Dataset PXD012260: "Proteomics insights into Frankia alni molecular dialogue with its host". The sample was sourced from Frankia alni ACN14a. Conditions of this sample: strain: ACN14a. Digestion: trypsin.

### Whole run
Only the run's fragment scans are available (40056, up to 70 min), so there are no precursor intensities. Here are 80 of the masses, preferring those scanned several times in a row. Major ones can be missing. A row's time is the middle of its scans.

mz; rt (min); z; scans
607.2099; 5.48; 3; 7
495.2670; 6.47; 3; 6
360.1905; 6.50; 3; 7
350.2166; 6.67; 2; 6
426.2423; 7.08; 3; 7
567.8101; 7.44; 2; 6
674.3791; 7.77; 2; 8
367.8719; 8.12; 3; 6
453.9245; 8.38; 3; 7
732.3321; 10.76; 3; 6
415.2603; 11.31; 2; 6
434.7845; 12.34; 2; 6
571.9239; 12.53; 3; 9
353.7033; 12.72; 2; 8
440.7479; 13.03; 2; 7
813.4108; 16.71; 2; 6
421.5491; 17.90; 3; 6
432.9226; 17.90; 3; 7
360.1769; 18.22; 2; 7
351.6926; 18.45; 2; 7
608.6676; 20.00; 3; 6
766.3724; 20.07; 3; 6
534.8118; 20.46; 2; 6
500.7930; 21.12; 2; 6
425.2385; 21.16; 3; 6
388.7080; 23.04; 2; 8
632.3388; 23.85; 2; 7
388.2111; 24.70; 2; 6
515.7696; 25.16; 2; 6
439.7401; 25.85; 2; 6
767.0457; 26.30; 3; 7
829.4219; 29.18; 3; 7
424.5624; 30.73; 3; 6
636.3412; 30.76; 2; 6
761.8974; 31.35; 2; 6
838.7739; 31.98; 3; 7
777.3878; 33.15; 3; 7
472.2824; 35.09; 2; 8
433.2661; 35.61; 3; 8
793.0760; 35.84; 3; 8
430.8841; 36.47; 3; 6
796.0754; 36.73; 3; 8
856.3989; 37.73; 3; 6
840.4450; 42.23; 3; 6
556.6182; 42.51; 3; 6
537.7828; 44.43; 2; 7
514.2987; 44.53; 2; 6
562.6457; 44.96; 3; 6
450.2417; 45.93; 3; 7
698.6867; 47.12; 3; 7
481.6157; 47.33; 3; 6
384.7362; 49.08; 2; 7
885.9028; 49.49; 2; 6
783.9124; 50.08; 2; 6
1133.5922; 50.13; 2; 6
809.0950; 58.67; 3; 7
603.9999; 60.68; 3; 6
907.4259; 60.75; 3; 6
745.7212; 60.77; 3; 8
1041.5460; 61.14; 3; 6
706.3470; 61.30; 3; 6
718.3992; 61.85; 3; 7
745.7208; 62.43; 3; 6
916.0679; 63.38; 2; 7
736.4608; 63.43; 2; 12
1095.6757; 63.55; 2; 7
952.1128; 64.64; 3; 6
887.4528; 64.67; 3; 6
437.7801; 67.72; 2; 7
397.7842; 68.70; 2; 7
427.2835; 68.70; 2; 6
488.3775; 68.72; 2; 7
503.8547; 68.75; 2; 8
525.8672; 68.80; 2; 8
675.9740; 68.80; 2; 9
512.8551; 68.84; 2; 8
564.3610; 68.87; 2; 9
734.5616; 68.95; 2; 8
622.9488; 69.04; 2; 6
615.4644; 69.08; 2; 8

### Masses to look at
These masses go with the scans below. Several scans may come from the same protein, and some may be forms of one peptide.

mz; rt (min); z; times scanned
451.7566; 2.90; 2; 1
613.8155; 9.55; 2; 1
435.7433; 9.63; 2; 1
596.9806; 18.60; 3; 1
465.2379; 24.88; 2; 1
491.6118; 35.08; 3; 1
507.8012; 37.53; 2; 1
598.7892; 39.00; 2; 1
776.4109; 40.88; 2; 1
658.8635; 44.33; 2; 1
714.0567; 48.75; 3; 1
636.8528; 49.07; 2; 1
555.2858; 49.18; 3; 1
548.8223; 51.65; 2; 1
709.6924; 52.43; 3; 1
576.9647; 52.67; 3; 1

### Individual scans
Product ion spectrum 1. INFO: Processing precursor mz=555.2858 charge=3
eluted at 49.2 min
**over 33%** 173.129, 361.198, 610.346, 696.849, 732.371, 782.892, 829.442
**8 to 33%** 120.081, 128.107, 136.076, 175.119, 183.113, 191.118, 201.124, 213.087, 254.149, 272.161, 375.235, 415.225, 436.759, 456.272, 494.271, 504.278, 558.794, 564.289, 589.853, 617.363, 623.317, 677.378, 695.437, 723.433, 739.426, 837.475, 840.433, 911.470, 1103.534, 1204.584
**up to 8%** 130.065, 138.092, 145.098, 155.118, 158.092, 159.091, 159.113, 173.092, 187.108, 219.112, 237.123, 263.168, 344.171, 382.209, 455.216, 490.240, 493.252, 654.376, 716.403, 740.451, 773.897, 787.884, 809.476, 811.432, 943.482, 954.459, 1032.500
Matches:
1. VTAFEEDRLIEWR | firm
Marked peaks:
- y11++, 732.37
- y12++, 782.89
- a2+, 173.13
- y2+, 361.20
- y10++, 696.85
- b2+, 201.12
- y1+, 175.12
- b2-H2O+, 183.11
- y6++, 436.76
- y9++, 623.32
- imm. F, 120.08
- int AF-CO, 191.12
- b3-H2O+, 254.15
- y7++, 494.27
- y8++, 558.79
- b3+, 272.16
- int TA-CO, 145.10
- y1-NH3+, 158.09
- imm. W, 159.09
- y2-NH3+, 344.17
- y3+, 490.24
- int TA, 173.09
- int AF, 219.11
- y5+, 716.40
Probable second peptide in the scan: RLWPGLNPDLEVTR (3+), giving y3+ 375.24, b3+ 456.27, y4+ 504.28, b5+ 610.35, y5+ 617.36, b6+ 723.43, y7+ 829.44, b7+ 837.48, y8+ 943.48

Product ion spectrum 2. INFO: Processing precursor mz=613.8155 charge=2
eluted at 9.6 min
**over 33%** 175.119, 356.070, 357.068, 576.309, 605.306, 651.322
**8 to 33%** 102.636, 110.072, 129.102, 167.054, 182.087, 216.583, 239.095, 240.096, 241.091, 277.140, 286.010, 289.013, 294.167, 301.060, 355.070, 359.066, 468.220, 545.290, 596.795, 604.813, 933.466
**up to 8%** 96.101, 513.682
Matches:
1. HRELDGSGTVR | good
Marked peaks:
- y6+, 576.31
- b5+, 651.32
- precursor-NH3++, 605.31
- y1+, 175.12
- y9+, 933.47
- imm. H, 110.07
- b2-NH3+, 277.14
- precursor-H2O++, 604.81
- b2+, 294.17
- b9-H2O++, 468.22
- y10++, 545.29

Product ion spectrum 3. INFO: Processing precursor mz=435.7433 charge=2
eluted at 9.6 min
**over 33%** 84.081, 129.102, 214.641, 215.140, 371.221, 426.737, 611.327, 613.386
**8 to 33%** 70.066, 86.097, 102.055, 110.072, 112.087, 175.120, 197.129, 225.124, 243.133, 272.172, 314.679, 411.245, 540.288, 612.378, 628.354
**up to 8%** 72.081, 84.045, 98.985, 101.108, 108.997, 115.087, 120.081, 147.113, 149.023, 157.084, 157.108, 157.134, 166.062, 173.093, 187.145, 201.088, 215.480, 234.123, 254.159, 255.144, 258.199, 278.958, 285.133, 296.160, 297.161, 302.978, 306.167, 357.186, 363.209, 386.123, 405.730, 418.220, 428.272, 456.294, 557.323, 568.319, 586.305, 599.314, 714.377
Matches:
1. ELAERPR | firm
Marked peaks:
- precursor-H2O++, 426.74
- a2+, 215.14
- y6++, 371.22
- y5-NH3+, 611.33
- y1+, 175.12
- y2+, 272.17
- imm. L/I, 86.10
- imm. R-NH3, 112.09
- y5+, 628.35
- y4-NH3+, 540.29
- imm. P, 70.07
- b2+, 243.13
- a1+, 102.06
- y3-NH3+, 411.25
- y5++, 314.68
- b2-H2O+, 225.12
- y5-NH3++, 306.17
- imm. E-H2O, 84.05
- y3+, 428.27
- b5+, 599.31
- y2-NH3+, 255.14
- int AE, 201.09
- int AE-CO, 173.09
- y2-H2O+, 254.16
- b3-H2O+, 296.16
- y4+, 557.32
- int AER, 357.19
- y1-H2O+, 157.11

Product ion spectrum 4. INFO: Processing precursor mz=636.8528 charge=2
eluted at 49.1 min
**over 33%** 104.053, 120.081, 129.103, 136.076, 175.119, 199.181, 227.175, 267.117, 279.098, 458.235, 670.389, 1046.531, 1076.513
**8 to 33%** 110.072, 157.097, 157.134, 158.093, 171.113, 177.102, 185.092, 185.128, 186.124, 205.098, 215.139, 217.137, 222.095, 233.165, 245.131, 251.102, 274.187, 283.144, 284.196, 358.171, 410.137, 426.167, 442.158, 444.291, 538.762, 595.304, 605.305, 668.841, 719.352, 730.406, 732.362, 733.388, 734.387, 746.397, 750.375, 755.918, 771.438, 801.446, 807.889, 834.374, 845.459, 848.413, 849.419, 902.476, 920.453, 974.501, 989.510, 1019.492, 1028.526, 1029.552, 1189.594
Matches:
1. LLGSMTPEGVLR | firm
Marked peaks:
- a2+, 199.18
- y10+, 1046.53
- y1+, 175.12
- y6+, 670.39
- imm. M, 104.05
- b2+, 227.18
- y7+, 771.44
- y8+, 902.48
- y9+, 989.51
- y4+, 444.29
- y1-NH3+, 158.09
- b3+, 284.20
- y10-H2O+, 1028.53

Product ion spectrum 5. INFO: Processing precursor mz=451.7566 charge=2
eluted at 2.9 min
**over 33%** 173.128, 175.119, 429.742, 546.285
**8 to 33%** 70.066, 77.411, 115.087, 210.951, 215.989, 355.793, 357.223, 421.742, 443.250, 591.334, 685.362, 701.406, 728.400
Matches:
1. TVRPHHR | good
Marked peaks:
- y1+, 175.12
- y4+, 546.29
- a2+, 173.13
- b3+, 357.22
- b6+, 728.40
- precursor-NH3++, 443.25
- b5+, 591.33
- y5-NH3+, 685.36
- imm. P, 70.07

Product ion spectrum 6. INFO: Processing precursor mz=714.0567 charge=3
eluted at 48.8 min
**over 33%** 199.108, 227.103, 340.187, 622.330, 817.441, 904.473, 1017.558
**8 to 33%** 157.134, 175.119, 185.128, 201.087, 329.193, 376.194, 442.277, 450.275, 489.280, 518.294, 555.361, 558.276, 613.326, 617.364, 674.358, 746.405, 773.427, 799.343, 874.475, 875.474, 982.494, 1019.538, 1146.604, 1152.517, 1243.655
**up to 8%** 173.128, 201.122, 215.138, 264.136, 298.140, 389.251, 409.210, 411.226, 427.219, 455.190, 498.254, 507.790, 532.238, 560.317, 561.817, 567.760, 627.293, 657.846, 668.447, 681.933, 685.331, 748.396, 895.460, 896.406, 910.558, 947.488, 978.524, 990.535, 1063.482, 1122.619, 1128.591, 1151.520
Matches:
1. ALAADRTFTAPDGGQILLPGR | good
Marked peaks:
- y1+, 175.12
- y5+, 555.36
- a2+, 157.13
- y3+, 329.19
- b2+, 185.13
- y4+, 442.28
- y6+, 668.45
- y11+, 1122.62
- y19++, 978.52
- b9+, 947.49
- y11++, 561.82

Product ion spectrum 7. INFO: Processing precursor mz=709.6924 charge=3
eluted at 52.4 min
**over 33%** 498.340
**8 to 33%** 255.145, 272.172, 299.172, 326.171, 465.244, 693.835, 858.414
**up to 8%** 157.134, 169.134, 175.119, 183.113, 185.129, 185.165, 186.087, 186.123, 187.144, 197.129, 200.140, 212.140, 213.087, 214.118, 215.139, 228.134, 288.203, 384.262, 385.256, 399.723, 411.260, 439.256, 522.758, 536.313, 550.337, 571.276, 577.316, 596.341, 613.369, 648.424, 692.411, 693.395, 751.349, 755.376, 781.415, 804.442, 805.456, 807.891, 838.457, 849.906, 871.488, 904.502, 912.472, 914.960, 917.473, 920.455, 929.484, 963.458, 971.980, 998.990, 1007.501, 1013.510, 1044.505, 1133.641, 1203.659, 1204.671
Matches:
1. IANITLDNIDDMPLPC[+57.0215]RR | firm
Marked peaks:
- y14++, 858.41
- y7++, 465.24
- y11++, 693.84
- b3+, 299.17
- y13++, 807.89
- y16++, 971.98
- y1+, 175.12
- b2+, 185.13
- y8++, 522.76
- y12++, 751.35
- y17++, 1007.50
- a2+, 157.13
- y15++, 914.96
- y7+, 929.48
- y4-NH3+, 571.28
- y6-NH3+, 781.42
- y16-NH3++, 963.46
- y17-NH3++, 998.99
- y8+, 1044.51
- y14-NH3++, 849.91
- y6++, 399.72

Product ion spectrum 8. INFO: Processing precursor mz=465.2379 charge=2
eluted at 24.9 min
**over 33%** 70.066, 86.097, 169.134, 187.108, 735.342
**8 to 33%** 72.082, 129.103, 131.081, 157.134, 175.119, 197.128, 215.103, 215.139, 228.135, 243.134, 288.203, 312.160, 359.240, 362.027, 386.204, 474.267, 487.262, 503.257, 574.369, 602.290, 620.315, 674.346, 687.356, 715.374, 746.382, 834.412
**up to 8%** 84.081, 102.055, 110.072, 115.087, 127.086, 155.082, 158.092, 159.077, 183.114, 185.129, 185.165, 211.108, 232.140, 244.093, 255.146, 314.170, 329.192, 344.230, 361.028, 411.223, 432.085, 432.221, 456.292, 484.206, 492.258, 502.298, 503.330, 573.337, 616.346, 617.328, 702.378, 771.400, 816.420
Matches:
1. SAPGDVDLR | firm
Marked peaks:
- imm. L/I, 86.10
- imm. P, 70.07
- y2+, 288.20
- y7++, 386.20
- y1+, 175.12
- y6+, 674.35
- imm. V, 72.08
- a2+, 131.08
- a3+, 228.14
- int PGDVD, 484.21
- y5+, 617.33
- b2+, 159.08
- y7+, 771.40
- y1-NH3+, 158.09
- y4+, 502.30
Probable second peptide in the scan: IEALAAEGR (2+), giving y2+ 232.14, b2+ 243.13, b3+ 314.17, y4+ 432.22, y5+ 503.26, y6+ 616.35, y8+ 816.42

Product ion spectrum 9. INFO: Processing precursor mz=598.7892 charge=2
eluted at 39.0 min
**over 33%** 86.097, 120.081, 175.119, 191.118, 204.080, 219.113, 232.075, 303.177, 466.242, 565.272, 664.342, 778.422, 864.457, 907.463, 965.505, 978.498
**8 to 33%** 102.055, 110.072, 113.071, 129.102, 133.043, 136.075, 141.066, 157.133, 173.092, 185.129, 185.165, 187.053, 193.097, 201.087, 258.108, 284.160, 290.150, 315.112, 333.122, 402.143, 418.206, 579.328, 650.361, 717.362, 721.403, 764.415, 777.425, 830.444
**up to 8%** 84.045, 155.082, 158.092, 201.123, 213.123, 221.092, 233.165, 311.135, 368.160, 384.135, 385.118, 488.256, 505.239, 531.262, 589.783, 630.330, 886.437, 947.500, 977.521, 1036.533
Matches:
1. C[+57.0215]ATSLVFDGAR | firm
Marked peaks:
- a2+, 204.08
- imm. F, 120.08
- y9+, 965.51
- y3+, 303.18
- y6+, 664.34
- b2+, 232.08
- imm. L/I, 86.10
- y8+, 864.46
- y5+, 565.27
- y1+, 175.12
- b3+, 333.12
- y7+, 777.43
- a1+, 133.04
- int AT, 173.09
- b4-H2O+, 402.14
- b3-H2O+, 315.11
- y4+, 418.21
- y10+, 1036.53
- y1-NH3+, 158.09
- int SL, 201.12
- y9-H2O+, 947.50
- int AT-H2O, 155.08
- precursor-H2O++, 589.78
Probable second peptide in the scan: AFAEGAALGAYR (2+), giving b2+ 219.11, b3+ 290.15, y4+ 466.24, y5+ 579.33, y6+ 650.36, y7+ 721.40, y8+ 778.42, y9+ 907.46, y10+ 978.50

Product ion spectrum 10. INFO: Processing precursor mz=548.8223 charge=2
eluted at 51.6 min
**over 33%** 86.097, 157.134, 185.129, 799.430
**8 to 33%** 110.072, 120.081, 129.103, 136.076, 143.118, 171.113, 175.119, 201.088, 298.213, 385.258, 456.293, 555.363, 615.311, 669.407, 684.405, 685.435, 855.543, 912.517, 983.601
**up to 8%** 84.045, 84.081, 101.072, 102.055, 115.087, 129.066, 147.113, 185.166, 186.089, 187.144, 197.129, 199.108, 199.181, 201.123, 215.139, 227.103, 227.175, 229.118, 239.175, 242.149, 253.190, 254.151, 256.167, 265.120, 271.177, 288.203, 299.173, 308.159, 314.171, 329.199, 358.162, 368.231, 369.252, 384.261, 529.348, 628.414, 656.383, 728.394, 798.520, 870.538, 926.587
Matches:
1. ALLDEVAPLR | firm
Marked peaks:
- imm. L/I, 86.10
- a2+, 157.13
- b2+, 185.13
- y7+, 799.43
- y1+, 175.12
- y8+, 912.52
- y6+, 684.41
- y4+, 456.29
- y5+, 555.36
- b3+, 298.21
- y3+, 385.26
- int LD, 229.12
- y2-NH3+, 271.18
- int LL-CO, 199.18
- int LD-CO, 201.12
- imm. E, 102.06
- imm. E-H2O, 84.05
- y3-NH3+, 368.23
- int LL, 227.18
- int LDE, 358.16
- y2+, 288.20
Probable second peptide in the scan: LGAGLGVQLLR (2+), giving b2+ 171.11, b3+ 242.15, b4+ 299.17, y4+ 529.35, y5+ 628.41, y6+ 685.44, y7+ 798.52, y8+ 855.54, y10+ 983.60

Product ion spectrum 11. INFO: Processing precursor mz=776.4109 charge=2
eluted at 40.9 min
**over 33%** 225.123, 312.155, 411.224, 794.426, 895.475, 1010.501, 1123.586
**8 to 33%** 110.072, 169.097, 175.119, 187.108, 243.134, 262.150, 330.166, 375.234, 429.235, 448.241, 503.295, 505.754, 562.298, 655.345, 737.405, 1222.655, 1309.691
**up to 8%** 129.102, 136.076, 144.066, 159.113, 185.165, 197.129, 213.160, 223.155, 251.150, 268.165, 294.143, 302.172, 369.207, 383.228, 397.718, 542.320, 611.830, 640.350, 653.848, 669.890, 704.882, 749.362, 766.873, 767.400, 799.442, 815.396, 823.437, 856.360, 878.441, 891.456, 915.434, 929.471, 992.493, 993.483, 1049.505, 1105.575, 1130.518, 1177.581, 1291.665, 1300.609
Matches:
1. [+42.0106]-TVSVIDTGPHQISR | firm
Marked peaks:
- b3-H2O+, 312.16
- y10+, 1123.59
- y9+, 1010.50
- b4-H2O+, 411.22
- y8+, 895.48
- b2-H2O+, 225.12
- y7+, 794.43
- b3+, 330.17
- y6+, 737.41
- y8++, 448.24
- y12+, 1309.69
- y11+, 1222.66
- y10++, 562.30
- y1+, 175.12
- b2+, 243.13
- b4+, 429.24
- y2+, 262.15
- y3+, 375.23
- int VS-H2O, 169.10
- y12++, 655.35
- y4+, 503.30
- int VS, 187.11
- imm. H, 110.07
- y9++, 505.75
- int VS-CO, 159.11
- y11++, 611.83
- a3+, 302.17
- y9-H2O+, 992.49
- b5+, 542.32
- y10-H2O+, 1105.58
- y9-NH3+, 993.48
- precursor-H2O++, 767.40
- y13++, 704.88
- y5+, 640.35
- b1+, 144.07
- int VI-CO, 185.17
- y8-NH3+, 878.44
- y12-H2O+, 1291.67
- b11+, 1177.58
- y7++, 397.72
- int VI, 213.16

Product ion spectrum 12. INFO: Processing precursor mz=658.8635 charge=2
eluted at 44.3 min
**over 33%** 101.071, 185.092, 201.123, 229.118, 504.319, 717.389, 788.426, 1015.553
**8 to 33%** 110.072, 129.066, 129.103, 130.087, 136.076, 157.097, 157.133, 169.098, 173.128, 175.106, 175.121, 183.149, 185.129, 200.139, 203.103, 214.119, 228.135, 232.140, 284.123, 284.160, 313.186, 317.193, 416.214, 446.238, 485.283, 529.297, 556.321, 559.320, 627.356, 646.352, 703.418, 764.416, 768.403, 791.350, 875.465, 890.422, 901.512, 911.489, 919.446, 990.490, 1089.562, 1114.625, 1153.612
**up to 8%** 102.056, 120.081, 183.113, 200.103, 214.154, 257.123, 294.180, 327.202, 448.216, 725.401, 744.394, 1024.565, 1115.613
Matches:
1. TTVNLAASIEAAR | firm
Marked peaks:
- y8+, 788.43
- y7+, 717.39
- y10+, 1015.55
- int TV, 201.12
- b2-H2O+, 185.09
- y6+, 646.35
- y1+, 175.12
- y9+, 901.51
- b2+, 203.10
- b3-H2O+, 284.16
- int VN, 214.12
- int LA, 185.13
- y11+, 1114.63
- y3+, 317.19
- b4+, 416.21
- int LA-CO, 157.13
- a2+, 175.11
- y5+, 559.32
- int NL, 228.14
- int TV-CO, 173.13
- b5+, 529.30
- y4+, 446.24
- int NL-CO, 200.14
- int TV-H2O, 183.11
- imm. E, 102.06
- int VNL, 327.20
Probable second peptide in the scan: GAQPSPDAVELFHAAPGGVR (3+), giving b2+ 129.07, b3+ 257.12, y5+ 485.28, y6+ 556.32, y7+ 627.36, y8+ 764.42, y9+ 911.49, y10+ 1024.57, y11+ 1153.61

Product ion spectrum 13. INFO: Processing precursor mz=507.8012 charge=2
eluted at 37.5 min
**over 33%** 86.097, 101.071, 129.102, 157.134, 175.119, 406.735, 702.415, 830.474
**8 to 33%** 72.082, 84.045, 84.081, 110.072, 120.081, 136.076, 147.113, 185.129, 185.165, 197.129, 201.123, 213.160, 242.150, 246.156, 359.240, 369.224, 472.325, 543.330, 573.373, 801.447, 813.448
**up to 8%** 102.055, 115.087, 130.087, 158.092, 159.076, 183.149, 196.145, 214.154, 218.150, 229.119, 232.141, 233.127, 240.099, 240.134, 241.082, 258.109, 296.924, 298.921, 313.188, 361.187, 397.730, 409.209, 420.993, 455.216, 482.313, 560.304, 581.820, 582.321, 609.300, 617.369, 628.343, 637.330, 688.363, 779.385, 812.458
Matches:
1. ALQETLLAR | firm
Marked peaks:
- imm. L/I, 86.10
- a2+, 157.13
- imm. Q, 101.07
- y6+, 702.42
- y7-H2O++, 406.74
- y7+, 830.47
- y1+, 175.12
- y5+, 573.37
- b2+, 185.13
- y3+, 359.24
- imm. E-H2O, 84.05
- y2+, 246.16
- y7-NH3+, 813.45
- int LQ, 242.15
- y4+, 472.33
- imm. E, 102.06
- int QE, 258.11
- b3+, 313.19
- y7-H2O+, 812.46
- int LQ-CO, 214.15
- y1-NH3+, 158.09
- int QE-H2O, 240.10

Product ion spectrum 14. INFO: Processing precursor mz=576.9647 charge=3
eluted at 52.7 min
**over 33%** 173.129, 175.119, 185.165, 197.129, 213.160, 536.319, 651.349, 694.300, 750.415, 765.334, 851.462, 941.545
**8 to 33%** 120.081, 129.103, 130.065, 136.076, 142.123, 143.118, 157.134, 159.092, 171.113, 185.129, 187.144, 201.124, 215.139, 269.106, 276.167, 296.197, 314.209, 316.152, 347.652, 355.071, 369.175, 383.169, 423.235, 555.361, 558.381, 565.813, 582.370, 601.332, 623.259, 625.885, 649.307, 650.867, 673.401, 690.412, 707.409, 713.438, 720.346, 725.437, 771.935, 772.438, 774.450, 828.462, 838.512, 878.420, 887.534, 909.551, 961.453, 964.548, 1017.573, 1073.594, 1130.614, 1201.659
Matches:
1. MHGPAEAALTVDLFTR | firm
Marked peaks:
- y5+, 651.35
- y7+, 851.46
- b8+, 765.33
- y4+, 536.32
- y6+, 750.42
- y1+, 175.12
- b7+, 694.30
- b2+, 269.11
- y3+, 423.24
- y8+, 964.55
- imm. F, 120.08
- b9+, 878.42
- b6+, 623.26
- b7++, 347.65
- b10-H2O+, 961.45
- int TVD, 316.15
- y9-H2O+, 1017.57
- int PAEA, 369.18
- b8++, 383.17
- y2+, 276.17
Probable second peptide in the scan: ITVLVAGGELTDALARK (3+), giving b2+ 215.14, b3+ 314.21, y6+ 673.40, y7+ 774.45, y8+ 887.53, y10+ 1073.59, y11+ 1130.61, y12+ 1201.66

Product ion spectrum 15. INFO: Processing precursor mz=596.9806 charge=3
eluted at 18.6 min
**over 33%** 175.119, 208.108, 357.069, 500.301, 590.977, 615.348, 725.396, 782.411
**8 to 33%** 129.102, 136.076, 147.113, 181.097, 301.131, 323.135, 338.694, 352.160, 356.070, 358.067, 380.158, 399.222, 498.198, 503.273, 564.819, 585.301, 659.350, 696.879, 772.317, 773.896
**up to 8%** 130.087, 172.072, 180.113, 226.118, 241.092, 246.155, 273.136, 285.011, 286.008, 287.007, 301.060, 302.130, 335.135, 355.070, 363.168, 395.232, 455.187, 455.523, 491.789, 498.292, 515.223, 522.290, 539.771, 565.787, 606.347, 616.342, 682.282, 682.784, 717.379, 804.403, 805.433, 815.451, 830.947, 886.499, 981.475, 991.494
Matches:
1. QPNGYTEPILHAHRR | firm
Marked peaks:
- y10++, 615.35
- precursor-H2O+++, 590.98
- y8++, 500.30
- y13++, 782.41
- y1+, 175.12
- b2-H2O+, 208.11
- y12++, 725.40
- b3-NH3+, 323.14
- b4-NH3+, 380.16
- y11++, 696.88
- imm. Y, 136.08
- y9++, 564.82
- y5-NH3+, 659.35
- y13-NH3++, 773.90
- b7-H2O+, 772.32
- y5++, 338.69
- int NGY, 335.14
- y6++, 395.23
- int NG, 172.07
- y8-NH3++, 491.79
- y10-H2O++, 606.35
- y14++, 830.95
- y4-NH3+, 522.29
- b2+, 226.12

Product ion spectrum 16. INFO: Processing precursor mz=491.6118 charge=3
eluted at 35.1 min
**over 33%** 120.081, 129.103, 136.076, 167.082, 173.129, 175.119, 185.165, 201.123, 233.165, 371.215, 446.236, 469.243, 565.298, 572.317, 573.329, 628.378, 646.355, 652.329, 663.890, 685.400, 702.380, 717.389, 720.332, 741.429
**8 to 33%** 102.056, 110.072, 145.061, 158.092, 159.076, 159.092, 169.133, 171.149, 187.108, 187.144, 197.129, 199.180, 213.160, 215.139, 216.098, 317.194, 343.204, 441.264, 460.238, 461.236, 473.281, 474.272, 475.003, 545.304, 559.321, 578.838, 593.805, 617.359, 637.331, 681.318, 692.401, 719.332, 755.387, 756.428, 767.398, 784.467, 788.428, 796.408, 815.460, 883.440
Relative to scan 12, this peptide measures about 156.10 Da heavier. The peaks in common include that scan's y1+, y3+, y4+, y5+, y6+, y7+ and y8+. Moved by the same mass: that scan's b4+ to 572.32 (b5+ here), b5+ to 685.40 (b6+ here).
Matches:
1. RTTVNLAASIEAAR | firm
Marked peaks:
- y1+, 175.12
- b5+, 572.32
- y7+, 717.39
- b6+, 685.40
- y4+, 446.24
- y6+, 646.36
- imm. E, 102.06
- b6++, 343.20
- y5+, 559.32
- y1-NH3+, 158.09
- y3+, 317.19
- y8+, 788.43

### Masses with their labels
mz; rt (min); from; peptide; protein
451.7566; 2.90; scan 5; TVRPHHR; N-acetyltransferase domain-containing protein (Q0RAP3)
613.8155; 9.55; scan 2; HRELDGSGTVR; Dimethyladenosine transferase (Q0RII3)
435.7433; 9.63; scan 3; ELAERPR; aceB
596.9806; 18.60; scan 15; QPNGYTEPILHAHRR; aceB
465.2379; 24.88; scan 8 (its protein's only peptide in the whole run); SAPGDVDLR; Esterase/hydrolase (Q0RGZ4) (rests on one peptide)
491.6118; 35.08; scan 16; RTTVNLAASIEAAR; aceB
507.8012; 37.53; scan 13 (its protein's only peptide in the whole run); ALQETLLAR; clpP (rests on one peptide)
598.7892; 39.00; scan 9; C[+57.0215]ATSLVFDGAR; aceB
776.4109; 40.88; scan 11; [+42.0106]-TVSVIDTGPHQISR; Dimethyladenosine transferase (Q0RII3)
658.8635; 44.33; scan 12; TTVNLAASIEAAR; aceB
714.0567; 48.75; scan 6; ALAADRTFTAPDGGQILLPGR; aceB
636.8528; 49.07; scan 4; LLGSMTPEGVLR; N-acetyltransferase domain-containing protein (Q0RAP3)
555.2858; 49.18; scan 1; VTAFEEDRLIEWR; Dimethyladenosine transferase (Q0RII3)
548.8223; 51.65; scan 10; ALLDEVAPLR; aceB
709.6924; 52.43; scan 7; IANITLDNIDDMPLPC[+57.0215]RR; N-acetyltransferase domain-containing protein (Q0RAP3)
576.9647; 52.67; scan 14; MHGPAEAALTVDLFTR; aceB

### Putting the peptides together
- Scans 1, 2 and 11: 3 peptides of Dimethyladenosine transferase (FRAAL4043, Q0RII3). These scans cover residues 2-15, 36-46 and 78-90 of its 162 residues.
- Scans 3, 6, 9, 10, 12, 14, 15 and 16: 8 peptides of Malate synthase G (aceB, Q0REJ5). These scans cover residues 174-183, 314-334, 398-413, 435-448, 564-570 and 691-716 of its 725 residues.
- Scans 4, 5 and 7: 3 peptides of N-acetyltransferase domain-containing protein (FRAAL6875, Q0RAP3). These scans cover residues 14-31, 170-176 and 201-212 of its 221 residues.